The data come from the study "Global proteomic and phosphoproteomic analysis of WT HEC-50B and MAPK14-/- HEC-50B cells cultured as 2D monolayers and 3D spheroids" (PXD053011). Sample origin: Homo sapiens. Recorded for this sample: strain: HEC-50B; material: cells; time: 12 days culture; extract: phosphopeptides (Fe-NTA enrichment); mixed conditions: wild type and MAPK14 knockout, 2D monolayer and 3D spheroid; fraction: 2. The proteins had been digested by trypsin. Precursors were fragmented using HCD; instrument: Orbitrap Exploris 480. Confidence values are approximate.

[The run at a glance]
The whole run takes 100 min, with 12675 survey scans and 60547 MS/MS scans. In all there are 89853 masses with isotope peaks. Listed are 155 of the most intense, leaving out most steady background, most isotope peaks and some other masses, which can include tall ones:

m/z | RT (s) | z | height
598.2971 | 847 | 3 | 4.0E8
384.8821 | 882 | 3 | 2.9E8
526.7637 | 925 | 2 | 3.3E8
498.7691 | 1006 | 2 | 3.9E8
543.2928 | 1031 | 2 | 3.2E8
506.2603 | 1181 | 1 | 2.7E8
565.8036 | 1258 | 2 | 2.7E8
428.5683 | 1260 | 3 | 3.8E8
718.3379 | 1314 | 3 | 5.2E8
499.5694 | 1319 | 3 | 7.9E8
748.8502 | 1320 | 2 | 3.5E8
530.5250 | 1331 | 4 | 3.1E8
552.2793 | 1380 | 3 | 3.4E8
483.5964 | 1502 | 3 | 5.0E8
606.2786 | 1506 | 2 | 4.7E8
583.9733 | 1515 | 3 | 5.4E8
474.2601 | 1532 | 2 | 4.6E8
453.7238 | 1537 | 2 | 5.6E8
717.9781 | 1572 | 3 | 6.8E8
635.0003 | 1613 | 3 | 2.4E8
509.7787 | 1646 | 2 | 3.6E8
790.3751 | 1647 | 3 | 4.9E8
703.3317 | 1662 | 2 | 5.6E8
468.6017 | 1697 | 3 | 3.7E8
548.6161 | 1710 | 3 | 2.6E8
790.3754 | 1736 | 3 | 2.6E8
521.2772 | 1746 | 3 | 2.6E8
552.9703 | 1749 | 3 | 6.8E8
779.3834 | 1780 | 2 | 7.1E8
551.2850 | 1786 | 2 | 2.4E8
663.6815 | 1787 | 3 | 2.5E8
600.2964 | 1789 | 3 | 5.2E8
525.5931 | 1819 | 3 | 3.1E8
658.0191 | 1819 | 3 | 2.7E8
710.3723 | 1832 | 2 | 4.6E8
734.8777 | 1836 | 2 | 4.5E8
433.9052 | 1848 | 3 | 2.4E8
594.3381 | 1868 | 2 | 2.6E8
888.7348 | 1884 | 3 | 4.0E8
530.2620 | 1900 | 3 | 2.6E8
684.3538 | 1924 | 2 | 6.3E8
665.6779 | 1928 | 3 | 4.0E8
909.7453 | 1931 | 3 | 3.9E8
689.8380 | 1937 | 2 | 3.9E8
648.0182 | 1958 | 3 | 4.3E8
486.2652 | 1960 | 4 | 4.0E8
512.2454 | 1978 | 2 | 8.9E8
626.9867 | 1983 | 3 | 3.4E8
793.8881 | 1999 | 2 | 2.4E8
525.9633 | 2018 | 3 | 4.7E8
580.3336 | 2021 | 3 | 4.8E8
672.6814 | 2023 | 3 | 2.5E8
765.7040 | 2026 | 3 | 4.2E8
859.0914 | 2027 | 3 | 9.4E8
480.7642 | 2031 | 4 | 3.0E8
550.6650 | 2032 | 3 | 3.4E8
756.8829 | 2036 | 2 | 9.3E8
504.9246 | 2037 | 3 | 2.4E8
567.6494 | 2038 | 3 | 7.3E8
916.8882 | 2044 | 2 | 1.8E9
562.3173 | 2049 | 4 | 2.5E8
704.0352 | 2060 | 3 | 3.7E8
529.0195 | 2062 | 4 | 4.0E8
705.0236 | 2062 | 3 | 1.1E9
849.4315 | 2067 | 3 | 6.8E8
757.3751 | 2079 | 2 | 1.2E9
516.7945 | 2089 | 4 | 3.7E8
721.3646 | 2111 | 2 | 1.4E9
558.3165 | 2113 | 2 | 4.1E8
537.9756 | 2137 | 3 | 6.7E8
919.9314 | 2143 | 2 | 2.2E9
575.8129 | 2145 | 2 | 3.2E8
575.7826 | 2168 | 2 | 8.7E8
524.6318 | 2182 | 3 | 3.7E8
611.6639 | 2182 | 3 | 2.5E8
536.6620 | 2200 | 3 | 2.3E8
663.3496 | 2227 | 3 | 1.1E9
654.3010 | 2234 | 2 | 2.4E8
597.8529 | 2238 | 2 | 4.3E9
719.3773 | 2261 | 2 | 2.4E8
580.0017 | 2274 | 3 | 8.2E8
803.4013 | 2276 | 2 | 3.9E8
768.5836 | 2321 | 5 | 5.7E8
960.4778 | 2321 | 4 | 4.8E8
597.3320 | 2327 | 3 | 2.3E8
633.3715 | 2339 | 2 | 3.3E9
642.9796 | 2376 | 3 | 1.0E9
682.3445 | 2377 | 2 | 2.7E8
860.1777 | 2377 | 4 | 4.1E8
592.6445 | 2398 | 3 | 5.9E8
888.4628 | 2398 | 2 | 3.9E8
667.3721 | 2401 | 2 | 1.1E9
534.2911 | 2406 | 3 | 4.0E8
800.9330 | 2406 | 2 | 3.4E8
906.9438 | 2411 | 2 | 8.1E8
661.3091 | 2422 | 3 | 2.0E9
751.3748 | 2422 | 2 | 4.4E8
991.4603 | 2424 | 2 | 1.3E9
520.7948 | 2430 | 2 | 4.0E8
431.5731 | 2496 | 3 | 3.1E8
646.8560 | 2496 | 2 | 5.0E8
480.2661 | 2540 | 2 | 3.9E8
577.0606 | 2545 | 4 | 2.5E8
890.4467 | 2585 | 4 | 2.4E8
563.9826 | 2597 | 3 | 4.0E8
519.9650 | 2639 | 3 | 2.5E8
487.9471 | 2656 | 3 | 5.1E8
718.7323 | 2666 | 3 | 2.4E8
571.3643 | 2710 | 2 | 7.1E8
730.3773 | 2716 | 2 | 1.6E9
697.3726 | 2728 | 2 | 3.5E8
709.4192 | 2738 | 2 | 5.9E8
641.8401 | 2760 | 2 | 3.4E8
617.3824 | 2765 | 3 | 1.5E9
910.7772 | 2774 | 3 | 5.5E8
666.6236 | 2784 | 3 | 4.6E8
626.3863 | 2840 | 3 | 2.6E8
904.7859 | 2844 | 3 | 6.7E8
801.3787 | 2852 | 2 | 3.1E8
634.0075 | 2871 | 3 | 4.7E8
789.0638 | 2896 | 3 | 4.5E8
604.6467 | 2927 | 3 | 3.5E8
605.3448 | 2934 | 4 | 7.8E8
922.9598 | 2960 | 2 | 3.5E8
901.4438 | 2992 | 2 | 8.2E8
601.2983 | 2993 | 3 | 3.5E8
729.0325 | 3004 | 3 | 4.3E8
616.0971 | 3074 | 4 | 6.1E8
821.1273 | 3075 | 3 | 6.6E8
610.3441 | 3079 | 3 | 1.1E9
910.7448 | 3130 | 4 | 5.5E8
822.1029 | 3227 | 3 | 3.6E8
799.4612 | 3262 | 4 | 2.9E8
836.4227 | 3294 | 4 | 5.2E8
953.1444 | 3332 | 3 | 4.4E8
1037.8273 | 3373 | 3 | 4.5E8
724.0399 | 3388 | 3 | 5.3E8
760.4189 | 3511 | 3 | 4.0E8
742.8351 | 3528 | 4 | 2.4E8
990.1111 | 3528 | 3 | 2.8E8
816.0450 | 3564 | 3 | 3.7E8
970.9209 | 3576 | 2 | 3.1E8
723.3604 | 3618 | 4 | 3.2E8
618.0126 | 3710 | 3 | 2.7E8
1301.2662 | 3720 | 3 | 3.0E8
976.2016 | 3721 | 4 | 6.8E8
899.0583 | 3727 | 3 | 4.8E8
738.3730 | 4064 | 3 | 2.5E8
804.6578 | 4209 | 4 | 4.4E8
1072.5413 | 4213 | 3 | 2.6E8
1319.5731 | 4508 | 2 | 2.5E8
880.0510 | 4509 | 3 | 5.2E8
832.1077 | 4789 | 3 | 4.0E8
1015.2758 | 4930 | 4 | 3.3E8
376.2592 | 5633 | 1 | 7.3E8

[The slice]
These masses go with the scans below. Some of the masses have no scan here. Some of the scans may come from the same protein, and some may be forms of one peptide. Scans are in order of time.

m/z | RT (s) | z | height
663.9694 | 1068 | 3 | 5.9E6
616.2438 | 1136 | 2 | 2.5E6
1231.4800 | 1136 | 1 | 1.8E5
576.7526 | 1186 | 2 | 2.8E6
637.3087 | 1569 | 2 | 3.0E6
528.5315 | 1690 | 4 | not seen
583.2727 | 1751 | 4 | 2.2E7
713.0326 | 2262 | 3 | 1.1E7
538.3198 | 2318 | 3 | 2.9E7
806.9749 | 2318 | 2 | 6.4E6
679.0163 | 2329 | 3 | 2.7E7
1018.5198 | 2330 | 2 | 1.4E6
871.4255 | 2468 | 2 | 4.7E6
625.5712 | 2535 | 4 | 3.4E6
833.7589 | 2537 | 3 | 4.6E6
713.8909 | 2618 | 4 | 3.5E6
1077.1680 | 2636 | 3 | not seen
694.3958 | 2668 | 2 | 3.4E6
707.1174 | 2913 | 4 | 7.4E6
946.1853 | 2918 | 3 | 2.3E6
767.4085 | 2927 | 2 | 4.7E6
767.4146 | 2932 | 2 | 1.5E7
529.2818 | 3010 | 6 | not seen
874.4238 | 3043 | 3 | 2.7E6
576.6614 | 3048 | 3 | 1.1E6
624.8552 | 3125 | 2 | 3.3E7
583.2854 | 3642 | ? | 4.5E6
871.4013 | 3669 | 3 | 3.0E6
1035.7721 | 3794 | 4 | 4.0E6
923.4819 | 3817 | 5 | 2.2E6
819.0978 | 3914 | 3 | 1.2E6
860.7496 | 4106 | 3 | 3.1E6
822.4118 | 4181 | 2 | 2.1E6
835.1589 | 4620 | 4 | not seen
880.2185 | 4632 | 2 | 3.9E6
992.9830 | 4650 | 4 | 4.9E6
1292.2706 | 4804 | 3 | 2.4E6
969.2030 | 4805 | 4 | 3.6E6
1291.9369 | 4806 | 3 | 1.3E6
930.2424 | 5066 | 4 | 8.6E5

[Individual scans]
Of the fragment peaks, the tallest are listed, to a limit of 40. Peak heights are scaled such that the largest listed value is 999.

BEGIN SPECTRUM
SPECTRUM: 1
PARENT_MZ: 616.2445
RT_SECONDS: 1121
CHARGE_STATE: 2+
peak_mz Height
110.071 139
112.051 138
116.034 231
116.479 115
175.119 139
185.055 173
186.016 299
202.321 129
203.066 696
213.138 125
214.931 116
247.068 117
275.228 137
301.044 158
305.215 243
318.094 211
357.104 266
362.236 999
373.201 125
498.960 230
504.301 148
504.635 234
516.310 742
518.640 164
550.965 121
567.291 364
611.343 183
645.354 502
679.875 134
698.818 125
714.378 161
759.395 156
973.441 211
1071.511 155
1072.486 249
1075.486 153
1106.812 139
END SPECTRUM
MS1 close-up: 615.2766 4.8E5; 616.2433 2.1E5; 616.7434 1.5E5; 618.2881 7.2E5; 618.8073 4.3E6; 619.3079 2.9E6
Peptide matches:
1) (tmtpro)-GPGENGDDS(ph) | confident
Protein: Twinfilin-2 (TWF2, Q6IBS0)
Identified fragments: y1 (186.016), y2-H3PO4 (203.066), y2 (301.044), whole tag (305.215), y3-H3PO4 (318.094), b1 (362.236), b3 (516.310), b4 (645.354), b5 (759.395)

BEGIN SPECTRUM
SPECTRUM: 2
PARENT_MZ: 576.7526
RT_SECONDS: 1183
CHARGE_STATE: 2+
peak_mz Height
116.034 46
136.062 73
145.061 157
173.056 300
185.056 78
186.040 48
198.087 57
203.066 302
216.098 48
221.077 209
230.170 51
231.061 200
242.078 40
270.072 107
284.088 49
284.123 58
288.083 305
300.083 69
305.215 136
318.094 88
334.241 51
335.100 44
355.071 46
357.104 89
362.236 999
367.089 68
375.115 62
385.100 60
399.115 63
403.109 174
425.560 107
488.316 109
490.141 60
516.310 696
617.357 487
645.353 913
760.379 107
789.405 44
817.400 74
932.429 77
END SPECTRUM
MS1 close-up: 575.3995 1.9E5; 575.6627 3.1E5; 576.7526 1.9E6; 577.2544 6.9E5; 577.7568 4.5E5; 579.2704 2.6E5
Against scan 1, this peptide measures about 78.98 Da lighter. Shared peaks include that scan's b1, b3 and b4.
Peptide matches:
1) (tmtpro)-GPGEN(deam)GDDS | confident
Protein: Twinfilin-2 (TWF2, Q6IBS0)
Identified fragments: internal-N(deam)G-CO (145.061), internal-N(deam)G (173.056), y2-H2O (203.066), y2 (221.077), internal-DD (231.061), internal-PGE (284.123), internal-N(deam)GD (288.083), whole tag (305.215), y3-H2O (318.094), a1 (334.241), b1 (362.236), y4-H2O (375.115), internal-N(deam)GDD (403.109), a3 (488.316), y5-H2O (490.141), b3 (516.310), a4 (617.357), b4 (645.353), b5 (760.379), a6 (789.405), b6 (817.400), b7 (932.429)

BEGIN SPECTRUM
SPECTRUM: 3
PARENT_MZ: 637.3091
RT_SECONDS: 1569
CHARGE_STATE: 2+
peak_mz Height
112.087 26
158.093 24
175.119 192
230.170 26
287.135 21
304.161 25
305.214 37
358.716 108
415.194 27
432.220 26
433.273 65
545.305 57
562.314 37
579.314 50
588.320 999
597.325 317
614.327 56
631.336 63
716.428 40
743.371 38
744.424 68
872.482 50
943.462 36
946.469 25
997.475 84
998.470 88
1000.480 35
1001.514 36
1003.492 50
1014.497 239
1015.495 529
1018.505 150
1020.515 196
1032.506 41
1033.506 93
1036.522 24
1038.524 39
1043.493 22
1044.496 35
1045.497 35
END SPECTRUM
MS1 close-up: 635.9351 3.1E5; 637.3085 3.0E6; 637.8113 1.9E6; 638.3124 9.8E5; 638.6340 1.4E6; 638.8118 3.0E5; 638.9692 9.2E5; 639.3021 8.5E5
Peptide matches:
1) (tmtpro)-QES(ph)LQER | confident
Protein: Lipid droplet-regulating VLDL assembly factor AUP1 (AUP1, Q9Y679)
Identified fragments: R-NH3 immonium (112.087), y1-NH3 (158.093), y1 (175.119), y2-NH3 (287.135), y2 (304.161), whole tag (305.214), y3-NH3 (415.194), y3 (432.220), b1 (433.273), y4 (545.305), b2 (562.314), p-H3PO4²⁺ (588.320), y5-H3PO4 (614.327), b3-H3PO4 (631.336), y6-H3PO4 (743.371), b4-H3PO4 (744.424), b5-H3PO4 (872.482), b6-H3PO4 (1001.514)

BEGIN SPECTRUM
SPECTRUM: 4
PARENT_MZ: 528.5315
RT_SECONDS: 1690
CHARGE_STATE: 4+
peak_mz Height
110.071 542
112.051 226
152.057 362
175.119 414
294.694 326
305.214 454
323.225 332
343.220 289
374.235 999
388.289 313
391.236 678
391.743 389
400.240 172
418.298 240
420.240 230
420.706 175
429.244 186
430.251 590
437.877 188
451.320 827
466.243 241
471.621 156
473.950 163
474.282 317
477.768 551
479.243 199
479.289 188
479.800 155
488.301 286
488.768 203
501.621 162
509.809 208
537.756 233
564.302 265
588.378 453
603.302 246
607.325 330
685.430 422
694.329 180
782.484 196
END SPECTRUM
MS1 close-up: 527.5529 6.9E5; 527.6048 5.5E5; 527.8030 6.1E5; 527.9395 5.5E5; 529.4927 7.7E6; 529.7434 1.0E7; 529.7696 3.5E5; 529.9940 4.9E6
Peptide matches:
1) (tmtpro)-S(ph)PRPDHPGTPPHK(tmtpro) | confident
Protein: Wee1-like protein kinase (WEE1, P30291)
Identified fragments: H immonium (110.071), y2²⁺ (294.694), whole tag (305.214), y3²⁺ (343.220), y4²⁺ (391.743), b5-H3PO4²⁺ (420.240), y1 (451.320), internal-PRPD (466.243), b6-H3PO4²⁺ (488.768), b6²⁺ (537.756), y2 (588.378), internal-PRPDH (603.302), y3 (685.430), y4 (782.484)

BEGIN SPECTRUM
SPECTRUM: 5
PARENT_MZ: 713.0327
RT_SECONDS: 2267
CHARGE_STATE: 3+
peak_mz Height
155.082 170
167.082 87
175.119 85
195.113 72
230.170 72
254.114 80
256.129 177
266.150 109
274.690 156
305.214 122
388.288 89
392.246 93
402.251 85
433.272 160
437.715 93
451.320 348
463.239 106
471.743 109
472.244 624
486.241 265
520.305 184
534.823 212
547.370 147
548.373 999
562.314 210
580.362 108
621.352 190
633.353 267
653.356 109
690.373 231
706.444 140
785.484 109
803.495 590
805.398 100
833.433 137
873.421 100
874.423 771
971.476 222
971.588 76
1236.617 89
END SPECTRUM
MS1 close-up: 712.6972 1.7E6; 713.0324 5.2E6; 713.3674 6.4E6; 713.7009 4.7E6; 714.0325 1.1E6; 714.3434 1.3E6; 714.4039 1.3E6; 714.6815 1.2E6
Peptide matches:
1) (tmtpro)-QEAGDS(ph)PPPAPGTPK(tmtpro) | confident
Protein: Transcription initiation factor TFIID subunit 6 (TAF6, P49848)
Identified fragments: internal-PG (155.082), internal-PP (195.113), internal-PGT (256.129), internal-PPA (266.150), y2²⁺ (274.690), whole tag (305.214), y5²⁺ (402.251), b1 (433.272), y1 (451.320), y8²⁺ (534.823), y2 (548.373), b2 (562.314), b3 (633.353), b4 (690.373), y4 (706.444), y5-H2O (785.484), y5 (803.495), b5 (805.398), b6-H3PO4 (874.423), b7-H3PO4 (971.476), y7 (971.588), b10-H3PO4 (1236.617)

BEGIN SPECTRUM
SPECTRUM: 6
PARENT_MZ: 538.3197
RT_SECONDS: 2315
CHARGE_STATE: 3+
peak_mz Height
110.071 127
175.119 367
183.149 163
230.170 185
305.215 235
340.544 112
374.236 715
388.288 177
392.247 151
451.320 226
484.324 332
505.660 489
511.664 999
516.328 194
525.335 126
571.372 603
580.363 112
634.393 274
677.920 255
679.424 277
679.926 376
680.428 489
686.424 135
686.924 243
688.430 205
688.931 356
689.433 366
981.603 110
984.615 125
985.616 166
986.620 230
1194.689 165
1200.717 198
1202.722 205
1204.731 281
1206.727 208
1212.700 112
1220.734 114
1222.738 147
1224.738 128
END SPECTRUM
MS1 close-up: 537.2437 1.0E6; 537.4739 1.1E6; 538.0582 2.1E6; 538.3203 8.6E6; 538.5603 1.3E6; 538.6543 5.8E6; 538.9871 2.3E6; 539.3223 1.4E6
Peptide matches:
1) (tmtpro)-S(ph)PQK(tmtpro)PIVR | fairly confident
Protein: Serine/threonine-protein kinase B-raf (BRAF, P15056)
Identified fragments: y1 (175.119), whole tag (305.215), y4 (484.324), p-H3PO4³⁺ (505.660), b4-H3PO4²⁺ (516.328), y7²⁺ (571.372)

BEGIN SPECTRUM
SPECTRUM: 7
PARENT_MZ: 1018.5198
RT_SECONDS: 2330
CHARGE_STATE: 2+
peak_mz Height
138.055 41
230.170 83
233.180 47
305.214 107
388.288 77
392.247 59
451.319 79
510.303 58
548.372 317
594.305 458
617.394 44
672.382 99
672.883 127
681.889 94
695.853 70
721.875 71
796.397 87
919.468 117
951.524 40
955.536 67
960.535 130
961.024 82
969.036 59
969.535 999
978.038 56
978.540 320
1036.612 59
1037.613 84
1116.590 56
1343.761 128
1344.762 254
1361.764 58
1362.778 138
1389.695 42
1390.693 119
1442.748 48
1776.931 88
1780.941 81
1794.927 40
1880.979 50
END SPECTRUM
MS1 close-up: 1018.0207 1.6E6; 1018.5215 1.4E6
Peptide matches:
1) (tmtpro)-SSDPLDSGTRS(ph)PK(tmtpro) isolated at M+1 | leaning
2) (tmtpro)-SSDPLDS(ph)GTRSPK(tmtpro) isolated at M+1 | doubtful
Protein: Synaptojanin-2 (SYNJ2, O15056), if the peptide is right
Identified fragments, assuming the first: whole tag (305.214), b1 (392.247), y1 (451.319), y2 (548.372), b3 (594.305), y3-H3PO4 (617.394), y10-H3PO4²⁺ (672.382), y10-H3PO4²⁺ M+1 (672.883), b6 (919.468), p-H3PO4²⁺ (969.036), p-H3PO4²⁺ M+1 (969.535), y10-H3PO4 (1343.761), y10-H3PO4 M+1 (1344.762), b11-H3PO4 (1389.695), b11-H3PO4 M+1 (1390.693)

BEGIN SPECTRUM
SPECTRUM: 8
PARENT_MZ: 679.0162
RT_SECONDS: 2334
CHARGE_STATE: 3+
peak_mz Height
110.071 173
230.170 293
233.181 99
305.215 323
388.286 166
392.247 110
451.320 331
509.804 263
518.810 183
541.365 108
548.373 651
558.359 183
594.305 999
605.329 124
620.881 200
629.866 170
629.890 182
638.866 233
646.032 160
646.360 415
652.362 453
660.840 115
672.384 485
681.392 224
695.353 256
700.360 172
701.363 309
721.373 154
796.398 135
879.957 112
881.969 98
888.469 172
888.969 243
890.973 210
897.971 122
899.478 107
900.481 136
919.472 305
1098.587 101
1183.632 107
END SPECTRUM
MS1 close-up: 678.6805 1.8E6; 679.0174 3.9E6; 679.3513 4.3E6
Peptide matches:
1) (tmtpro)-SSDPLDSGTRS(ph)PK(tmtpro) | fairly confident
Protein: Synaptojanin-2 (SYNJ2, O15056)
Identified fragments: whole tag (305.215), b1 (392.247), y1 (451.320), y7-H3PO4²⁺ (509.804), y2 (548.373), b3 (594.305), p-H3PO4³⁺ (646.360), b10²⁺ (660.840), y10-H3PO4²⁺ (672.384), b11-H3PO4²⁺ (695.353), y10²⁺ (721.373), b6 (919.472)

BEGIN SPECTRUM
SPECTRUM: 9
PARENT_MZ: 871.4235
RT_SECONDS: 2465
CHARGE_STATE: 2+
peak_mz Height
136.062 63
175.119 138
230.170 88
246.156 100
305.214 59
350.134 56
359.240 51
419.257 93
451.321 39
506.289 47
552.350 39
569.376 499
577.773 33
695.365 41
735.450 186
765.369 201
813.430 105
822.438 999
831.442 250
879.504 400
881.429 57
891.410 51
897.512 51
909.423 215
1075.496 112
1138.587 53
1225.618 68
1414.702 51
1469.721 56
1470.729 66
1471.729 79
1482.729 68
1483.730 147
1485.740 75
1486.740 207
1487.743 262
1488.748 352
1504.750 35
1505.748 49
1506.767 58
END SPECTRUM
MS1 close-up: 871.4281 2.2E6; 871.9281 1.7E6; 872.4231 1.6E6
Peptide matches:
1) (tmtpro)-NSGSDGSPS(ph)PLLAR | confident
Protein: Nck-associated protein 5-like (NCKAP5L, Q9HCH0)
Identified fragments: y1 (175.119), y2 (246.156), whole tag (305.214), y3 (359.240), b1 (419.257), b2 (506.289), y5-NH3 (552.350), y5 (569.376), y7-H3PO4 (735.450), b5 (765.369), p-H3PO4²⁺ (822.438), y9-H3PO4 (879.504), a7 (881.429), b7-H2O (891.410), b7 (909.423), b9-H3PO4 (1075.496), y12-H3PO4 (1138.587), y13-H3PO4 (1225.618)

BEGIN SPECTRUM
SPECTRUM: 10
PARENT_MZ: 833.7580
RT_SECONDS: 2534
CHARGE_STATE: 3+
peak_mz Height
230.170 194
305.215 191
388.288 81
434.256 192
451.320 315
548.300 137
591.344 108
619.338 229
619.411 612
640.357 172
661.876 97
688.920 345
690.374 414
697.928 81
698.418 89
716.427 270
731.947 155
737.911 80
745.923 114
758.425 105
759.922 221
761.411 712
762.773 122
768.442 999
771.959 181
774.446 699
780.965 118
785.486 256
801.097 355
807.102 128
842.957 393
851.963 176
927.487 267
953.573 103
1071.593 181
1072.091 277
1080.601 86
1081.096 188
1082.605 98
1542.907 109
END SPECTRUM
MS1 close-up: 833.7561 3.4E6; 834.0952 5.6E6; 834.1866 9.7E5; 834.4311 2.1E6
Peptide matches:
1) (tmtpro)-ENAAAPS(ph)PVRAPAPS(ph)PAK(tmtpro) | confident
Protein: Paralemmin-1 (PALM, O75781)
Identified fragments: whole tag (305.215), b1 (434.256), y1 (451.320), b2 (548.300), a3 (591.344), b3 (619.338), y3 (619.411), b10-H3PO4²⁺ (640.357), y11-H3PO4²⁺ (688.920), b4 (690.374), y11²⁺ (737.911), b13-H3PO4²⁺ (759.922), b5 (761.411), y5-H3PO4 (785.486), p-H3PO4³⁺ (801.097), b7-H3PO4 (927.487), y7-H3PO4 (953.573)

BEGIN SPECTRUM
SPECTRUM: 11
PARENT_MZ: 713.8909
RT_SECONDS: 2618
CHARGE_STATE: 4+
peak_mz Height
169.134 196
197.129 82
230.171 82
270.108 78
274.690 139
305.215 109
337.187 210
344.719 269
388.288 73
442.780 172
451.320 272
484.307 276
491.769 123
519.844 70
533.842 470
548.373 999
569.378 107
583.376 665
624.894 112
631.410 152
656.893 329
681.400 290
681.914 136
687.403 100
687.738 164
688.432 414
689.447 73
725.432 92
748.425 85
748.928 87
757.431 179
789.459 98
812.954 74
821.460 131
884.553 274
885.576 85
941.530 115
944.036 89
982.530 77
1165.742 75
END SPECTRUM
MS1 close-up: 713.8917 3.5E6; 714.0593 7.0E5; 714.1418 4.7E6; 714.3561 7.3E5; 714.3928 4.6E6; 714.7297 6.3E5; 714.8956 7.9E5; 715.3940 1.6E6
Peptide matches:
1) (tmtpro)-K(tmtpro)TEVVM(ox)NSQQTPVGT(ph)PK(tmtpro) | confident
Protein: Paralemmin-1 (PALM, O75781)
Identified fragments: internal-PV-CO (169.134), internal-PV (197.129), y2²⁺ (274.690), whole tag (305.215), y4-H3PO4²⁺ (344.719), y6-H3PO4²⁺ (442.780), y1 (451.320), b3²⁺ (484.307), y6²⁺ (491.769), b4²⁺ (533.842), y2 (548.373), b5²⁺ (583.376), y3-H3PO4 (631.410), b6²⁺ (656.893), y4-H3PO4 (688.432), b8-H2O²⁺ (748.425), b8-H2O²⁺ M+1 (748.928), b8²⁺ (757.431), b9-NH3²⁺ (812.954), b9²⁺ (821.460), y6-H3PO4 (884.553), y6 (982.530), b5 (1165.742)

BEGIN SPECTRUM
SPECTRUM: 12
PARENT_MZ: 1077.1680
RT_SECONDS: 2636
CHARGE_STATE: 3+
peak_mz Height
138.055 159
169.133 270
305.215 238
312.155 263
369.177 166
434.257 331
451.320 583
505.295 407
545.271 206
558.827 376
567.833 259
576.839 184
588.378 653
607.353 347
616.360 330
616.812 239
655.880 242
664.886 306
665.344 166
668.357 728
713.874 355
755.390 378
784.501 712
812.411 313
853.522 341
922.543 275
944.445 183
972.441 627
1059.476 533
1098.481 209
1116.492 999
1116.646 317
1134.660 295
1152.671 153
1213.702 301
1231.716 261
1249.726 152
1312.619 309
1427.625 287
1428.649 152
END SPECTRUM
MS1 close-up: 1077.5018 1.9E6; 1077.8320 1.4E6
Peptide matches:
1) (tmtpro)-EAYSGC(cam)SGPVDSEC(cam)PPPPSS(ph)PVHK(tmtpro) | confident
Protein: Actin filament-associated protein 1 (AFAP1, Q8N556)
Identified fragments: whole tag (305.215), internal-PVD (312.155), internal-GPVD (369.177), b1 (434.257), y1 (451.320), b2 (505.295), y8-H3PO4²⁺ (567.833), y2 (588.378), y9-H3PO4²⁺ (616.360), y10-H3PO4²⁺ (664.886), y9²⁺ (665.344), b3 (668.357), y10²⁺ (713.874), b4 (755.390), y4 (784.501), b5 (812.411), y5-H3PO4 (853.522), a6 (944.445), b6 (972.441), b7 (1059.476), b8-H2O (1098.481), b8 (1116.492), y8-H3PO4 (1134.660), y9-H3PO4 (1231.716), b10 (1312.619)

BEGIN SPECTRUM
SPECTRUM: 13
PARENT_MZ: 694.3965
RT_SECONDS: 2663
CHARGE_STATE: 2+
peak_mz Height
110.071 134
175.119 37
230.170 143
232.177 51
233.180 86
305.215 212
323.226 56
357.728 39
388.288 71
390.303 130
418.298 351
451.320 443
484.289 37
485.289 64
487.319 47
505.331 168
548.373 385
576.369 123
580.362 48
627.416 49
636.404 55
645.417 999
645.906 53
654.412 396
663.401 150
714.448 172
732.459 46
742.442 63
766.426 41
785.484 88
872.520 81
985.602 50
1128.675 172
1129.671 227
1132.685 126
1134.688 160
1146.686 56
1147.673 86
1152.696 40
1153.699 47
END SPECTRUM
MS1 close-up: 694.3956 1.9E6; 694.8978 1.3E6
Peptide matches:
1) (tmtpro)-LSAS(ph)PPK(tmtpro) | confident
Protein: Ubiquitin carboxyl-terminal hydrolase 33 (USP33, Q8TEY7)
Identified fragments: whole tag (305.215), y4-H3PO4²⁺ (357.728), a1 (390.303), b1 (418.298), y1 (451.320), b2-H2O (487.319), b2 (505.331), y2 (548.373), b3 (576.369), y3-H2O (627.416), y4-H3PO4 (714.448), b5-H3PO4 (742.442), y5-H3PO4 (785.484), y6-H3PO4 (872.520)

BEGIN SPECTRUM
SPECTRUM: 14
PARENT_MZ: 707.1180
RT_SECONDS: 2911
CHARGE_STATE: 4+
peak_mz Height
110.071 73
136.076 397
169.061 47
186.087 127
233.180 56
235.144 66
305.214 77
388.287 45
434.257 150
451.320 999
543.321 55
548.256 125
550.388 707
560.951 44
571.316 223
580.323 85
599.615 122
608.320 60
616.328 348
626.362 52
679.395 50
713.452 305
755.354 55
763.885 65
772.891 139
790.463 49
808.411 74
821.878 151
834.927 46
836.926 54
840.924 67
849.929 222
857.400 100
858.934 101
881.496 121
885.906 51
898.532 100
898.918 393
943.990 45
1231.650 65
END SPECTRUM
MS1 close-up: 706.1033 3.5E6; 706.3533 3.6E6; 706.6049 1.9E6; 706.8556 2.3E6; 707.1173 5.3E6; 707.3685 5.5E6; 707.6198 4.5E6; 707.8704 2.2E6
Peptide matches:
1) (tmtpro)-EHPGRPPSS(ph)PTDATIGQYVK(tmtpro) | leaning
2) (tmtpro)-EHPGRPPS(ph)SPTDATIGQYVK(tmtpro) | doubtful
Protein: KN motif and ankyrin repeat domain-containing protein 4 (KANK4, Q5T7N3)
Identified fragments, assuming the first: H immonium (110.071), Y immonium (136.076), internal-GQ (186.087), whole tag (305.214), b1 (434.257), y1 (451.320), a2 (543.321), b12³⁺ (548.256), y2 (550.388), b2 (571.316), b9-H3PO4²⁺ (616.328), y3 (713.452), b12-H3PO4²⁺ (772.891), b13-H3PO4²⁺ (808.411), b12²⁺ (821.878), b13²⁺ (857.400), b14-H3PO4²⁺ (858.934), b5 (881.496), y5 (898.532), b14-H2O²⁺ (898.918), b16-H3PO4²⁺ (943.990), b9-H3PO4 (1231.650)

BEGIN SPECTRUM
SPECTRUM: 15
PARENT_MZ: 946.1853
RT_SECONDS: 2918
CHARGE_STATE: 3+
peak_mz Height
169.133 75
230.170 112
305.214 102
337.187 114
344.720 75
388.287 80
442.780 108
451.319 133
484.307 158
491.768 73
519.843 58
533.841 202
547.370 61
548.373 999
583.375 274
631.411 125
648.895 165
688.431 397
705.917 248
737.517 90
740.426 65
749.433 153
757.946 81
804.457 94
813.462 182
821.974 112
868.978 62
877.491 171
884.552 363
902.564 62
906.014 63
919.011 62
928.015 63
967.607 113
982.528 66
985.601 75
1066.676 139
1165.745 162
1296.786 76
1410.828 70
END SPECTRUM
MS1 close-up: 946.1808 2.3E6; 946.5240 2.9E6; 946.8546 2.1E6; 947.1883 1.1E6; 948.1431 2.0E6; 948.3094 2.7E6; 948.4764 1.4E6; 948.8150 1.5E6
Compared with scan 11, the neutral mass is about 16.00 Da lighter. The peaks in common include that scan's b3²⁺, b4²⁺, b5, b5²⁺, y1, y2, y6 and y6²⁺. Shifted by that mass, divided by the ion's charge: that scan's b6²⁺ to 648.895, b8²⁺ to 749.433, b9²⁺ to 813.462.
Peptide matches:
1) (tmtpro)-K(tmtpro)TEVVMNSQQTPVGT(ph)PK(tmtpro) | confident
Protein: Paralemmin-1 (PALM, O75781)
Identified fragments: whole tag (305.214), y4-H3PO4²⁺ (344.720), y6-H3PO4²⁺ (442.780), y1 (451.319), b3²⁺ (484.307), y6²⁺ (491.768), b4²⁺ (533.841), y2 (548.373), b5²⁺ (583.375), y3-H3PO4 (631.411), b6²⁺ (648.895), y4-H3PO4 (688.431), b7²⁺ (705.917), b1 (737.517), b8-H2O²⁺ (740.426), b8²⁺ (749.433), b9-H2O²⁺ (804.457), b9²⁺ (813.462), b10-NH3²⁺ (868.978), b10²⁺ (877.491), y6-H3PO4 (884.552), b11-H2O²⁺ (919.011), b11²⁺ (928.015), b3 (967.607), y6 (982.528), y7-H3PO4 (985.601), b4 (1066.676), b5 (1165.745), b6 (1296.786), b7 (1410.828)

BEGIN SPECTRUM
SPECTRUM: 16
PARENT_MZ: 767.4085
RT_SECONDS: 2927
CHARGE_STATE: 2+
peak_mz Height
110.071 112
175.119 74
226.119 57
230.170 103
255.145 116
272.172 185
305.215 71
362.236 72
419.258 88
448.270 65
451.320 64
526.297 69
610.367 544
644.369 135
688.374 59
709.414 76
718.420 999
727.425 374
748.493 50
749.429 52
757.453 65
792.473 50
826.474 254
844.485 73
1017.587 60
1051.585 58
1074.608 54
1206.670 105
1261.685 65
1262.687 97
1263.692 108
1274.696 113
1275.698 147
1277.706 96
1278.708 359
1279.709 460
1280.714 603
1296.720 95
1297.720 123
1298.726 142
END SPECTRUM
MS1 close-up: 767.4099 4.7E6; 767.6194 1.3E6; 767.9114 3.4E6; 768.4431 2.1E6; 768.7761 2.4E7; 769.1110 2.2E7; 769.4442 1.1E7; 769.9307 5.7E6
Peptide matches:
1) (tmtpro)-GGPQLS(ph)PQLPR | confident
Protein: Nck-associated protein 5-like (NCKAP5L, Q9HCH0)
Identified fragments: y1 (175.119), internal-PQ (226.119), y2-NH3 (255.145), y2 (272.172), whole tag (305.215), b1 (362.236), b2 (419.258), y5 (610.367), b4 (644.369), p-H3PO4²⁺ (718.420), b5 (757.453), y7-H3PO4 (792.473), b6-H3PO4 (826.474), y9-H3PO4 (1017.587), b8-H3PO4 (1051.585), y10-H3PO4 (1074.608)

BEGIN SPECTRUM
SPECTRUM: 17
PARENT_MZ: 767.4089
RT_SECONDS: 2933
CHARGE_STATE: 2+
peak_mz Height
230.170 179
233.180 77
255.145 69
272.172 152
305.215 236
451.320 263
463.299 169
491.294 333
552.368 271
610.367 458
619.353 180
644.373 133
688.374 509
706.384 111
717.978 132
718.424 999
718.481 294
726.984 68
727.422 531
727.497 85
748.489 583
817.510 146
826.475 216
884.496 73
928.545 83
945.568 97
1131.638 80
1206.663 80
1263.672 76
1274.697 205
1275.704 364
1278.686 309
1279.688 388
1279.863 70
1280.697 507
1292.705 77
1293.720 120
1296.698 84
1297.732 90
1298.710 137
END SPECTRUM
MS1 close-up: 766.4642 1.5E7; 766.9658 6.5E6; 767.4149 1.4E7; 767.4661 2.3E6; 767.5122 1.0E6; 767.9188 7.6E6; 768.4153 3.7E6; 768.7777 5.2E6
Same precursor as scan 16 and at about the same time. The peaks in common include that scan's b4, y2 and y5.
Peptide matches:
1) (tmtpro)-GGPQLS(ph)PQLPR | leaning
Protein: Nck-associated protein 5-like (NCKAP5L, Q9HCH0), if the peptide is right
Identified fragments: y2-NH3 (255.145), y2 (272.172), whole tag (305.215), y5 (610.367), b4 (644.373), p-H3PO4²⁺ (718.424), b6-H3PO4 (826.475)

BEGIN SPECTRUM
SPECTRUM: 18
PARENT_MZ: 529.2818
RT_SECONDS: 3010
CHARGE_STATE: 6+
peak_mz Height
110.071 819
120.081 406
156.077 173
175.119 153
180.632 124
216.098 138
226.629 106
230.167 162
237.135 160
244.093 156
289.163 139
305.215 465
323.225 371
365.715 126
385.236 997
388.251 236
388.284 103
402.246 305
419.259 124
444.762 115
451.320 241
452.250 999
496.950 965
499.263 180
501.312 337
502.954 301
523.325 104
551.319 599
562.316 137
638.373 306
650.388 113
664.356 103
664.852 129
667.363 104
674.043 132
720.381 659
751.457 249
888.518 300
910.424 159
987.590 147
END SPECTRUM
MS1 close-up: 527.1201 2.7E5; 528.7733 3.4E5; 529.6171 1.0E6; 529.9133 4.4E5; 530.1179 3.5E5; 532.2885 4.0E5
Peptide matches:
1) (tmtpro)-YRMVVNEGSDGGQSVYHVHLHVLGGR | fairly confident
Protein: Adenosine 5'-monophosphoramidase HINT1 (HINT1, P49773)
Identified fragments: H immonium (110.071), y1 (175.119), y3 (289.163), whole tag (305.215), y4 (402.246), y8²⁺ (444.762), y5 (501.312), y6 (638.373), y7 (751.457), y8 (888.518), y9 (987.590)

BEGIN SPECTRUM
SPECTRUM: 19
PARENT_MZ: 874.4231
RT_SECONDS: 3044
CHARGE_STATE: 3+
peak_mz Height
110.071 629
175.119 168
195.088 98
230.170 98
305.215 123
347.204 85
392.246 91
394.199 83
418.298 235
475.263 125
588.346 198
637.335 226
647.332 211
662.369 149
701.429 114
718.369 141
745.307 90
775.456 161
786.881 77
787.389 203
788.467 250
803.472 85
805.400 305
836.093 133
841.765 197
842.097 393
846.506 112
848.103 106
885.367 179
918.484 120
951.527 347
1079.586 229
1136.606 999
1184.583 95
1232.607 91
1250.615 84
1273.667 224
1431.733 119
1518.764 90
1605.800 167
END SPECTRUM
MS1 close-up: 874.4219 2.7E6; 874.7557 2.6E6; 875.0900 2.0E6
Peptide matches:
1) (tmtpro)-SAS(ph)DASISSGTHGQYSILQTAR | fairly confident
2) (tmtpro)-S(ph)ASDASISSGTHGQYSILQTAR | doubtful
Protein: Synaptojanin-2 (SYNJ2, O15056)
Identified fragments, assuming the first: H immonium (110.071), y1 (175.119), internal-HG (195.088), whole tag (305.215), y3 (347.204), b1 (392.246), y4 (475.263), y5 (588.346), y11²⁺ (637.335), b4-H3PO4 (647.332), y6 (701.429), b5-H3PO4 (718.369), b4 (745.307), b14-H3PO4²⁺ (786.881), y7 (788.467), b6-H3PO4 (805.400), p-H3PO4³⁺ (841.765), p-H3PO4³⁺ M+1 (842.097), b6-H2O (885.367), b7-H3PO4 (918.484), y8 (951.527), y9 (1079.586), y10 (1136.606), b11-H3PO4 (1250.615), y11 (1273.667), y13 (1431.733), y14 (1518.764), y15 (1605.800)

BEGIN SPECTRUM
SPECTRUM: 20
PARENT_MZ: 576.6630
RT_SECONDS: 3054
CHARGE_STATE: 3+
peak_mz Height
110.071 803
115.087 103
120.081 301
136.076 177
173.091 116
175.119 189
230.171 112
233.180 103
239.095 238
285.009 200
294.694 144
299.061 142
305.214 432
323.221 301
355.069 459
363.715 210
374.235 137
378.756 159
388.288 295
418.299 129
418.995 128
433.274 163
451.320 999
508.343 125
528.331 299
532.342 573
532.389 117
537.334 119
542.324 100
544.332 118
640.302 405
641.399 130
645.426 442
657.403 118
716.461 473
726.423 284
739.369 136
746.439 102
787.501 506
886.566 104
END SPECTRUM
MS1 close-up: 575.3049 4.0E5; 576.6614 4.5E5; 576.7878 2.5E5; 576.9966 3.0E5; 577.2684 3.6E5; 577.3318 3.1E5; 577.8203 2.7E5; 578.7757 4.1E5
Peptide matches:
1) (tmtpro)-GAVLAAVSS(ph)HK(tmtpro) | leaning
2) (tmtpro)-GAVLAAVS(ph)SHK(tmtpro) | doubtful
Protein: Isoform 3 of Peripheral plasma membrane protein CASK (CASK, O14936-3) (or a close relative)
Identified fragments, assuming the first: H immonium (110.071), y2²⁺ (294.694), whole tag (305.214), b2 (433.274), y1 (451.320), b3 (532.342), b4 (645.426), y3-H3PO4 (657.403), b5 (716.461), b6 (787.501), b7 (886.566)

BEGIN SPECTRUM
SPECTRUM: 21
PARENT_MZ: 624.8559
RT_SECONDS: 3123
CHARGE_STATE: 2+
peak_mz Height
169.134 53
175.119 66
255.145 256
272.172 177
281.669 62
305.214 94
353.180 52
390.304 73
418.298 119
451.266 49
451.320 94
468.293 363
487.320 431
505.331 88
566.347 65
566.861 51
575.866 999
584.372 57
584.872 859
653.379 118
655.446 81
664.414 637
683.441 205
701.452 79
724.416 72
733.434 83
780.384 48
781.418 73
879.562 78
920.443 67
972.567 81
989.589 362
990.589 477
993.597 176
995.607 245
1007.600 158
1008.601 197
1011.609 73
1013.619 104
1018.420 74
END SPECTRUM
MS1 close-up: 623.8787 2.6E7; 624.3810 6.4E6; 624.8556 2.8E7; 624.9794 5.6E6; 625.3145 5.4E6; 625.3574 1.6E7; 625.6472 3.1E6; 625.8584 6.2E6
Peptide matches:
1) (tmtpro)-LS(ph)PVPVPR | confident
Protein: Isoform 1 of RNA-binding protein Raly (RALY, Q9UKM9-2) (or a close relative)
Identified fragments: y1 (175.119), y2-NH3 (255.145), y2 (272.172), whole tag (305.214), a1 (390.304), b1 (418.298), y4-NH3 (451.266), y4 (468.293), b2-H3PO4 (487.320), p-H3PO4²⁺ (575.866), b3-H3PO4 (584.372), y6 (664.414), b4-H3PO4 (683.441), y7-H3PO4 (733.434), b4 (781.418), b6-H3PO4 (879.562)

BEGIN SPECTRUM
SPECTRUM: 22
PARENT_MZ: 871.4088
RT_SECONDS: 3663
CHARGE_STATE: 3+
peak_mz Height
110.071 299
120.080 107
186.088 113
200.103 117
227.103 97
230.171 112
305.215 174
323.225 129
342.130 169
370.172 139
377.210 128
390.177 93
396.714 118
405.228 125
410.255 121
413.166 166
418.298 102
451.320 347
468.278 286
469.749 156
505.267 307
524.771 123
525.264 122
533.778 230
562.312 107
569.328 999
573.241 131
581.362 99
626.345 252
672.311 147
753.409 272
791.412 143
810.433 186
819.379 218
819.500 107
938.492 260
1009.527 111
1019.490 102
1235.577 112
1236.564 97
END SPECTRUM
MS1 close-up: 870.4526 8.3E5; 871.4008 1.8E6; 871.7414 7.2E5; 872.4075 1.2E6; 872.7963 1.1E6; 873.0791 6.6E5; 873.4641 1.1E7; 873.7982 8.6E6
Peptide matches:
1) (tmtpro)-YTPSGQAGAAASESLFVS(ph)NHAY | confident
Protein: Fructose-bisphosphate aldolase A (ALDOA, P04075)
Identified fragments: H immonium (110.071), F immonium (120.080), internal-GQ (186.088), internal-QA (200.103), whole tag (305.215), internal-PSGQ (370.172), y3 (390.177), b1 (468.278), b2 (569.328), y5-H3PO4 (573.241), y6-H3PO4 (672.311), b4 (753.409), b5 (810.433), y7-H3PO4 (819.379), b6 (938.492), b7 (1009.527), y9-H3PO4 (1019.490), y11-H3PO4 (1235.577)

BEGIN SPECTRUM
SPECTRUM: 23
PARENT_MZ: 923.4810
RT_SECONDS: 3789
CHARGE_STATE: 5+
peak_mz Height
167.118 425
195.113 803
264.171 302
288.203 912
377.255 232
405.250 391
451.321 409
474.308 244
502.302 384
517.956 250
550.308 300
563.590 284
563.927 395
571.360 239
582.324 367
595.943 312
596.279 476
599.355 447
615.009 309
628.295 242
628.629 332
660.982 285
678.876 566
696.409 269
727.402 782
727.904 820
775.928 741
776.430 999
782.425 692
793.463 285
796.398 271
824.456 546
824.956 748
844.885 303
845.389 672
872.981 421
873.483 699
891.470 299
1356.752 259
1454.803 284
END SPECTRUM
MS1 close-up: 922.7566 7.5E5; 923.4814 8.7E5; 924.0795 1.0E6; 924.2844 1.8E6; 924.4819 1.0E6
Peptide matches:
1) (tmtpro)-DRHS(ph)PPGC(cam)HLFPPPPPPPPPLPPPPPPPPPDK(tmtpro)DDIR | fairly confident
Protein: Isoform 3 of Chromodomain-helicase-DNA-binding protein 3 (CHD3, Q12873-3)
Identified fragments: y2 (288.203), internal-PPPL (405.250), internal-PPPPL (502.302), b11³⁺ (563.590), b11³⁺ M+1 (563.927), y13³⁺ (582.324), b12³⁺ (595.943), b12³⁺ M+1 (596.279), internal-PPPPPL (599.355), b13³⁺ (628.295), b13³⁺ M+1 (628.629), y9²⁺ (678.876), y10²⁺ (727.402), y10²⁺ M+1 (727.904), y11²⁺ (775.928), y11²⁺ M+1 (776.430), b4-H3PO4 (782.425), y12²⁺ (824.456), y12²⁺ M+1 (824.956), b11²⁺ (844.885), y13²⁺ (872.981), y13²⁺ M+1 (873.483), y9 (1356.752), y25-NH3²⁺ (1454.803)

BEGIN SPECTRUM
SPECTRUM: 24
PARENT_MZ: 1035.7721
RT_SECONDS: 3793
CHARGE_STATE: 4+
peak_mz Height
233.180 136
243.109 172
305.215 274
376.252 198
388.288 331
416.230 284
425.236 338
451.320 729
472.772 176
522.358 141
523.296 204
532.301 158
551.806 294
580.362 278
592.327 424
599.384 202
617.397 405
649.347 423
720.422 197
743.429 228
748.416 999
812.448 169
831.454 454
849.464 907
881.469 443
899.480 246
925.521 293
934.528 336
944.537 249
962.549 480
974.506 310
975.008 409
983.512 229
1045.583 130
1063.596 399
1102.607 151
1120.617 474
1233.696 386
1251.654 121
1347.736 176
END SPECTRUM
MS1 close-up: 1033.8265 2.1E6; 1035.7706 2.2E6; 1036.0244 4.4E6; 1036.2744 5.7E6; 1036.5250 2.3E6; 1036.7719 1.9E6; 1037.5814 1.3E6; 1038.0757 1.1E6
Peptide matches:
1) (tmtpro)-ATDGVTLTGINQTGDQSLPSK(tmtpro)PSS(ph)VSS(ph)YEK(tmtpro) | doubtful
2) (tmtpro)-ATDGVTLTGINQTGDQSLPSK(tmtpro)PS(ph)SVSS(ph)YEK(tmtpro) | doubtful
3) (tmtpro)-ATDGVTLTGINQTGDQSLPS(ph)K(tmtpro)PSSVSS(ph)YEK(tmtpro) | doubtful
Protein: Isoform 2 of Protein kinase C and casein kinase substrate in neurons protein 2 (PACSIN2, Q9UNF0-2)
Identified fragments, assuming the first: internal-NQ (243.109), whole tag (305.215), b1 (376.252), y1 (451.320), y2 (580.362), b3 (592.327), internal-PSK(tmtpro)-H2O (599.384), internal-PSK(tmtpro) (617.397), b4 (649.347), a5 (720.422), y3 (743.429), b5 (748.416), y4-H3PO4 (812.448), b6-H2O (831.454), b6 (849.464), y5-H3PO4 (899.480), b7-H2O (944.537), b7 (962.549), y12-H3PO4²⁺ (983.512), b8-H2O (1045.583), b8 (1063.596), b9-H2O (1102.607), b9 (1120.617), b10 (1233.696), b11 (1347.736)

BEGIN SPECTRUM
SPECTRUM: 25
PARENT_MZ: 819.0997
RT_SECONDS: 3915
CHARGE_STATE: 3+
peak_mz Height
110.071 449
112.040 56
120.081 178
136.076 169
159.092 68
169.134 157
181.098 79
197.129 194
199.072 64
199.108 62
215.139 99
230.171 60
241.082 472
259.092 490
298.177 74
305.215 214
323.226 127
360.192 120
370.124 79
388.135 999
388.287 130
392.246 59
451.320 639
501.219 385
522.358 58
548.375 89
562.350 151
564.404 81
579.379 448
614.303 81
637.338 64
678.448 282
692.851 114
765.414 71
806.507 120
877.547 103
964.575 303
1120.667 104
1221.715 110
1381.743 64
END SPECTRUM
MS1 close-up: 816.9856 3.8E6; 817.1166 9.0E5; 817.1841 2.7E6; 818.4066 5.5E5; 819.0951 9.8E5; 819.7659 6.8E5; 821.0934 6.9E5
Peptide matches:
1) (ac)-SEEIITPVYC(cam)TGVSAQVQK(tmtpro) | confident
Protein: Calpain-1 catalytic subunit (CAPN1, P07384)
Identified fragments: Y immonium (136.076), internal-PV-CO (169.134), internal-TP-H2O (181.098), internal-PV (197.129), internal-TP (199.108), internal-IT (215.139), b2-H2O (241.082), b2 (259.092), internal-TPV (298.177), whole tag (305.215), internal-PVY (360.192), b3-H2O (370.124), b3 (388.135), y1 (451.320), b4 (501.219), y2-NH3 (562.350), y2 (579.379), b5 (614.303), y3 (678.448), y4 (806.507), y5 (877.547), y6 (964.575), y8 (1120.667), y9 (1221.715), y10 (1381.743)

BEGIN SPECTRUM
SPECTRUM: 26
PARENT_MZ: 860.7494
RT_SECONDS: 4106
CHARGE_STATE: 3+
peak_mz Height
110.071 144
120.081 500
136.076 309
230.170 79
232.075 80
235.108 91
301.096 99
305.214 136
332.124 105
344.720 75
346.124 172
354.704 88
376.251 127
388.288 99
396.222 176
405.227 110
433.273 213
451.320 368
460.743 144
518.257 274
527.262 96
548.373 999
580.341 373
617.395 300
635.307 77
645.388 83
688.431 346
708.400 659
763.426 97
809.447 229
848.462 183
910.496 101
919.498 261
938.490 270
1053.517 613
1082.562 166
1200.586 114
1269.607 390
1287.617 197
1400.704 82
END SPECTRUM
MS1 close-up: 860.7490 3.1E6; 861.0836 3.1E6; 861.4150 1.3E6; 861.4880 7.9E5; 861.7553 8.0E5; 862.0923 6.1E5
Peptide matches:
1) (tmtpro)-AGFQTEDFSLYAC(cam)AS(ph)PK(tmtpro) | confident
Protein: Serine/threonine-protein kinase B-raf (BRAF, P15056)
Identified fragments: F immonium (120.081), Y immonium (136.076), internal-AC(cam) (232.075), internal-FS (235.108), whole tag (305.214), y4-H3PO4²⁺ (344.720), internal-TED (346.124), b1 (376.251), b2 (433.273), y1 (451.320), y2 (548.373), b3 (580.341), y3-H3PO4 (617.395), y4-H3PO4 (688.431), b4 (708.400), b5 (809.447), y5-H3PO4 (848.462), a6 (910.496), y6-H3PO4 (919.498), b6 (938.490), b7 (1053.517), y7-H3PO4 (1082.562), b8 (1200.586), b9-H2O (1269.607), b9 (1287.617), b10 (1400.704)

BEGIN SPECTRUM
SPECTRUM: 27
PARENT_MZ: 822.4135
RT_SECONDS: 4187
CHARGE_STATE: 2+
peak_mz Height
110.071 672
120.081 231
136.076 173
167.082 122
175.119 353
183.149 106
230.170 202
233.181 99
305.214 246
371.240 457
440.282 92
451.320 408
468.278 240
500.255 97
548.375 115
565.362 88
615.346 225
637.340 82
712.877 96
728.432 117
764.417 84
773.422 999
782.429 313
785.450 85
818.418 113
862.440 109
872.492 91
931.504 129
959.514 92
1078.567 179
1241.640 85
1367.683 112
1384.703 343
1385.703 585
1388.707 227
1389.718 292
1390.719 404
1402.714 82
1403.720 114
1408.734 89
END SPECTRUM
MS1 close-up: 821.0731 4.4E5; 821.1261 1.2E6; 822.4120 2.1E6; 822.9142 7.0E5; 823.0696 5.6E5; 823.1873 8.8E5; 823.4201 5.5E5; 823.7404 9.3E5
Peptide matches:
1) (tmtpro)-YFLGSSFS(ph)PVR | confident
Protein: Wee1-like protein kinase (WEE1, P30291)
Identified fragments: F immonium (120.081), Y immonium (136.076), y1 (175.119), whole tag (305.214), y3 (371.240), a1 (440.282), b1 (468.278), b2 (615.346), b3 (728.432), p-H3PO4²⁺ (773.422), b4 (785.450), y8-H3PO4 (818.418), b5 (872.492), y9-H3PO4 (931.504), b6 (959.514), y10-H3PO4 (1078.567)

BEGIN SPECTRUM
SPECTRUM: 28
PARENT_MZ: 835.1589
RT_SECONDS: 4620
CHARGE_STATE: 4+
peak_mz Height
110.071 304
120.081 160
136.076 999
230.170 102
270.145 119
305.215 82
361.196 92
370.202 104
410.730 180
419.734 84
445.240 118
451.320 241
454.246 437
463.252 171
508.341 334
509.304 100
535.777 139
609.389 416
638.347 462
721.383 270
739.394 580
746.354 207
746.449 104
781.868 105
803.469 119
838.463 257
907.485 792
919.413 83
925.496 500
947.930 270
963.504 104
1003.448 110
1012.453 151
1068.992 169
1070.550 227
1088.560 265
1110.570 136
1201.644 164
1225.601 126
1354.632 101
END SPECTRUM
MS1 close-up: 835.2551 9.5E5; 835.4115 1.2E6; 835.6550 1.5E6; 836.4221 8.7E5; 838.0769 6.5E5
Peptide matches:
1) (tmtpro)-GFETVSYLLEGGSMAHEDFC(cam)GHTGK(tmtpro) | confident
Protein: Pirin (PIR, O00625)
Identified fragments: H immonium (110.071), F immonium (120.081), Y immonium (136.076), whole tag (305.215), y1 (451.320), internal-VSYL (463.252), y2 (508.341), b2 (509.304), y3 (609.389), b3 (638.347), b4-H2O (721.383), b4 (739.394), y10²⁺ (746.354), y4 (746.449), y11²⁺ (781.868), y5 (803.469), b5 (838.463), b6-H2O (907.485), y14²⁺ (919.413), b6 (925.496), y15²⁺ (947.930), y6 (963.504), y16-H2O²⁺ (1003.448), y16²⁺ (1012.453), y17²⁺ (1068.992), b7-H2O (1070.550), b7 (1088.560), y7 (1110.570), b8 (1201.644), y8 (1225.601), y9 (1354.632)

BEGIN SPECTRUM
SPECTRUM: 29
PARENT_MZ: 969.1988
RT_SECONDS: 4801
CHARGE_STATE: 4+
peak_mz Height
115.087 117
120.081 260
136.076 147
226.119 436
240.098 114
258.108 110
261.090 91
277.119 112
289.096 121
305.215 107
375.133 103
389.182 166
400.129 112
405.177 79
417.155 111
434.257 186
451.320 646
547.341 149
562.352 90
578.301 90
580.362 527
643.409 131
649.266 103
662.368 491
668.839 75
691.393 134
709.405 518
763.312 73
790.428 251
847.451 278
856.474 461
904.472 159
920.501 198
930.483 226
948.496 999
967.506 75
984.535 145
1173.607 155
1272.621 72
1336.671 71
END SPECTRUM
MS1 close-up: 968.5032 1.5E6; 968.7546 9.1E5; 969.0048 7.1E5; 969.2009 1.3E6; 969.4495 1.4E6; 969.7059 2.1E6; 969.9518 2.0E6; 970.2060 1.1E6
Peptide matches:
1) (tmtpro)-ELDQGTPQYMENMEQVFEQC(cam)QQFEEK(tmtpro) | confident
Protein: Isoform 2 of Protein kinase C and casein kinase substrate in neurons protein 2 (PACSIN2, Q9UNF0-2) (or a close relative)
Identified fragments: F immonium (120.081), Y immonium (136.076), internal-PQ (226.119), internal-EQ-H2O (240.098), internal-EQ (258.108), internal-ME (261.090), internal-FE (277.119), internal-QC(cam) (289.096), whole tag (305.215), internal-MEN (375.133), internal-PQY (389.182), internal-FEQ (405.177), internal-QC(cam)Q (417.155), b1 (434.257), y1 (451.320), b2 (547.341), y2-H2O (562.352), y2 (580.362), internal-PQYME (649.266), b3 (662.368), y3-H2O (691.393), y3 (709.405), internal-PQYMEN (763.312), b4 (790.428), b5 (847.451), y4 (856.474), a6 (920.501), b6-H2O (930.483), b6 (948.496), y5-NH3 (967.506), y5 (984.535), b8 (1173.607), y7 (1272.621), b9 (1336.671)

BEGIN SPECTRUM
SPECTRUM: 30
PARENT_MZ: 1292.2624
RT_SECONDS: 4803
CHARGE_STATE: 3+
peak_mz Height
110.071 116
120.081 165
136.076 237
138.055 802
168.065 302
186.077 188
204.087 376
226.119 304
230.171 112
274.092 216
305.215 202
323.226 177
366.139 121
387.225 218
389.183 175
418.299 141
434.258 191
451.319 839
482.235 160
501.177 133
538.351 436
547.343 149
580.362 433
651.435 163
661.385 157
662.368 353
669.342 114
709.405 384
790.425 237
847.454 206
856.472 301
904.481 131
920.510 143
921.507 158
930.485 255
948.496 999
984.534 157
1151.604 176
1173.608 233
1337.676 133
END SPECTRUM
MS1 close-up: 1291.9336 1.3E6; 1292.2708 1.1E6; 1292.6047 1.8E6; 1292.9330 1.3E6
Peptide matches:
1) (tmtpro)-ELDQGTPQYMEN(deam)MEQVFEQC(cam)QQFEEK(tmtpro) | tentative
2) (tmtpro)-ELDQGTPQYMENMEQVFEQC(cam)Q(deam)QFEEK(tmtpro) | doubtful
3) (tmtpro)-ELDQGTPQYMENMEQ(deam)VFEQC(cam)QQFEEK(tmtpro) | doubtful
4) (tmtpro)-ELDQGTPQYMENMEQVFEQC(cam)QQFEEK(tmtpro) isolated at M+1 | doubtful
Protein: Isoform 2 of Protein kinase C and casein kinase substrate in neurons protein 2 (PACSIN2, Q9UNF0-2) (or a close relative), if the peptide is right
Identified fragments, assuming the first: F immonium (120.081), Y immonium (136.076), internal-PQ (226.119), whole tag (305.215), internal-PQY (389.183), b1 (434.258), y1 (451.319), b2 (547.343), y2 (580.362), b3 (662.368), y3 (709.405), b4 (790.425), b5 (847.454), y4 (856.472), b6-H2O (930.485), b6 (948.496), y5 (984.534), b8 (1173.608)

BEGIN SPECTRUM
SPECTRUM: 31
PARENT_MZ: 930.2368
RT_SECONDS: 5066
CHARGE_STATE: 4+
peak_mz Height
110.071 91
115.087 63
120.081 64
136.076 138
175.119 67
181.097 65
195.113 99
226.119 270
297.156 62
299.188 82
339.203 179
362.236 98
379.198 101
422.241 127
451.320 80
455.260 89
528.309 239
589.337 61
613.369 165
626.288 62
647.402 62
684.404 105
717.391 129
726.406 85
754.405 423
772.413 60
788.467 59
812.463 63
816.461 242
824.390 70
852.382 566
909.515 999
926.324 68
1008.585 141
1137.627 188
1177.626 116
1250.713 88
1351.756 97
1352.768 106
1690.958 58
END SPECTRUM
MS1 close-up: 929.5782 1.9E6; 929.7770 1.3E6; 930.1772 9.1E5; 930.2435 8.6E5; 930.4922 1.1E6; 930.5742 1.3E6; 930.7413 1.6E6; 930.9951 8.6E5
Peptide matches:
1) (tmtpro)-GPS(ph)PEPPPSPLQVPTYPQLTLEVPQAPEVLR | fairly confident
Protein: Nck-associated protein 5-like (NCKAP5L, Q9HCH0)
Identified fragments: Y immonium (136.076), y1 (175.119), internal-PP (195.113), internal-PQ (226.119), internal-PQA (297.156), internal-PLQ (339.203), b1 (362.236), internal-PPPS (379.198), y8²⁺ (455.260), b3-H3PO4 (528.309), internal-PPPSPL (589.337), y5 (613.369), b3 (626.288), y6 (684.404), b5-H3PO4 (754.405), y7 (812.463), a5 (824.390), b5 (852.382), y8 (909.515), y9 (1008.585), y10 (1137.627), y11 (1250.713), y12 (1351.756), y12 M+1 (1352.768)

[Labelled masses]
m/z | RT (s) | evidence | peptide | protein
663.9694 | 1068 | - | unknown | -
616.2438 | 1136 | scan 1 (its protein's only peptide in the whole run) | (tmtpro)-GPGENGDDS(ph) | TWF2 (rests on one peptide)
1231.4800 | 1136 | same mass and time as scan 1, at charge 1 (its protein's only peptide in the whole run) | (tmtpro)-GPGENGDDS(ph) | TWF2 (rests on one peptide)
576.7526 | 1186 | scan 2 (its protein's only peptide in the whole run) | (tmtpro)-GPGEN(deam)GDDS | TWF2 (rests on one peptide)
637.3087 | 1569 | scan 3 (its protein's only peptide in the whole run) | (tmtpro)-QES(ph)LQER | AUP1 (rests on one peptide)
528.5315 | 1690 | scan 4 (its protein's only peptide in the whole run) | (tmtpro)-S(ph)PRPDHPGTPPHK(tmtpro) | WEE1 (rests on one peptide)
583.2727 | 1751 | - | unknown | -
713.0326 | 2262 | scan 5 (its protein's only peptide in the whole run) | (tmtpro)-QEAGDS(ph)PPPAPGTPK(tmtpro) | TAF6 (rests on one peptide)
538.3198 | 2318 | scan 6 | (tmtpro)-S(ph)PQK(tmtpro)PIVR | BRAF
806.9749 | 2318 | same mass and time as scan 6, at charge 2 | (tmtpro)-S(ph)PQK(tmtpro)PIVR | BRAF
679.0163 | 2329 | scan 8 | (tmtpro)-SSDPLDSGTRS(ph)PK(tmtpro) | SYNJ2
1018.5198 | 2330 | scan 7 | (tmtpro)-SSDPLDSGTRS(ph)PK(tmtpro) isolated at M+1 (uncertain) | SYNJ2, if the peptide is right
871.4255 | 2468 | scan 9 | (tmtpro)-NSGSDGSPS(ph)PLLAR | NCKAP5L
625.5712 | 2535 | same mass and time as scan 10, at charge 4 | (tmtpro)-ENAAAPS(ph)PVRAPAPS(ph)PAK(tmtpro) | PALM
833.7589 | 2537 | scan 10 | (tmtpro)-ENAAAPS(ph)PVRAPAPS(ph)PAK(tmtpro) | PALM
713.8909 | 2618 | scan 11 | (tmtpro)-K(tmtpro)TEVVM(ox)NSQQTPVGT(ph)PK(tmtpro) | PALM
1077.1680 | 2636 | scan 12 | (tmtpro)-EAYSGC(cam)SGPVDSEC(cam)PPPPSS(ph)PVHK(tmtpro) | AFAP1
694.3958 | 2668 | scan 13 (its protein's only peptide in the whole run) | (tmtpro)-LSAS(ph)PPK(tmtpro) | USP33 (rests on one peptide)
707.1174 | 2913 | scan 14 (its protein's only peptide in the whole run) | (tmtpro)-EHPGRPPSS(ph)PTDATIGQYVK(tmtpro) (site uncertain) | KANK4 (rests on one peptide)
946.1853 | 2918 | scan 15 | (tmtpro)-K(tmtpro)TEVVMNSQQTPVGT(ph)PK(tmtpro) | PALM
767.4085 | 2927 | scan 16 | (tmtpro)-GGPQLS(ph)PQLPR | NCKAP5L
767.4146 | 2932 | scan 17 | (tmtpro)-GGPQLS(ph)PQLPR (uncertain) | NCKAP5L, if the peptide is right
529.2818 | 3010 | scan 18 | (tmtpro)-YRMVVNEGSDGGQSVYHVHLHVLGGR | HINT1
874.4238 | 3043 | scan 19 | (tmtpro)-SAS(ph)DASISSGTHGQYSILQTAR (site uncertain) | SYNJ2
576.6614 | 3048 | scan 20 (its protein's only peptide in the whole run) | (tmtpro)-GAVLAAVSS(ph)HK(tmtpro) (site uncertain) | CASK (or a close relative) (rests on one peptide)
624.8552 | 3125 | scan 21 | (tmtpro)-LS(ph)PVPVPR | RALY (or a close relative)
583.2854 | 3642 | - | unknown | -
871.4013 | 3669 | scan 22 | (tmtpro)-YTPSGQAGAAASESLFVS(ph)NHAY | ALDOA
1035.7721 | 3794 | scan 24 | (tmtpro)-ATDGVTLTGINQTGDQSLPSK(tmtpro)PSS(ph)VSS(ph)YEK(tmtpro) (site uncertain) | PACSIN2
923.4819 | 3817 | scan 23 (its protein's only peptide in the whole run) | (tmtpro)-DRHS(ph)PPGC(cam)HLFPPPPPPPPPLPPPPPPPPPDK(tmtpro)DDIR | CHD3 (rests on one peptide)
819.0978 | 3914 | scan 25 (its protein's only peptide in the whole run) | (ac)-SEEIITPVYC(cam)TGVSAQVQK(tmtpro) | CAPN1 (rests on one peptide)
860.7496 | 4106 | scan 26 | (tmtpro)-AGFQTEDFSLYAC(cam)AS(ph)PK(tmtpro) | BRAF
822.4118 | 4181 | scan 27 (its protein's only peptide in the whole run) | (tmtpro)-YFLGSSFS(ph)PVR | WEE1 (rests on one peptide)
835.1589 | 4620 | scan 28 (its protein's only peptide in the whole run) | (tmtpro)-GFETVSYLLEGGSMAHEDFC(cam)GHTGK(tmtpro) | PIR (rests on one peptide)
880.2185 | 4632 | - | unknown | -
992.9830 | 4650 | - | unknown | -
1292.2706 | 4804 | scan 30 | (tmtpro)-ELDQGTPQYMEN(deam)MEQVFEQC(cam)QQFEEK(tmtpro) (only a guess) | PACSIN2 (or a close relative), if the peptide is right
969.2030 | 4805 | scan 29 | (tmtpro)-ELDQGTPQYMENMEQVFEQC(cam)QQFEEK(tmtpro) | PACSIN2 (or a close relative)
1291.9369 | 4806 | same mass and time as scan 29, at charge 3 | (tmtpro)-ELDQGTPQYMENMEQVFEQC(cam)QQFEEK(tmtpro) | PACSIN2 (or a close relative)
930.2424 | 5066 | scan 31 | (tmtpro)-GPS(ph)PEPPPSPLQVPTYPQLTLEVPQAPEVLR | NCKAP5L

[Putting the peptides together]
- Scans 4 and 27: 2 peptides of Wee1-like protein kinase (WEE1, P30291). These scans cover residues 132-142 and 165-177 of its 646 residues.
- Scans 6 and 26: 2 peptides of Serine/threonine-protein kinase B-raf (BRAF, P15056). These scans cover residues 151-158 and 736-752 of its 766 residues.
- Scans 8 and 19: 2 peptides of Synaptojanin-2 (SYNJ2, O15056). These scans cover residues 1122-1143 and 1433-1445 of its 1496 residues. Scan 7 may belong here too.
- Scans 9, 16 and 31: 3 peptides of Nck-associated protein 5-like (NCKAP5L, Q9HCH0). These scans cover residues 472-482, 490-503 and 569-599 of its 1334 residues. Scan 17 may belong here too.
- Scans 10, 11 and 15: 2 peptides of Paralemmin-1 (PALM, O75781). These scans cover residues 110-127 and 131-147 of its 387 residues.
- Scans 24 and 29: 2 peptides of Isoform 2 of Protein kinase C and casein kinase substrate in neurons protein 2 (PACSIN2, Q9UNF0-2). These scans cover residues 214-239 and 320-349 of its 445 residues. 1 of the peptides could also come from a close relative. Scan 30 may belong here too.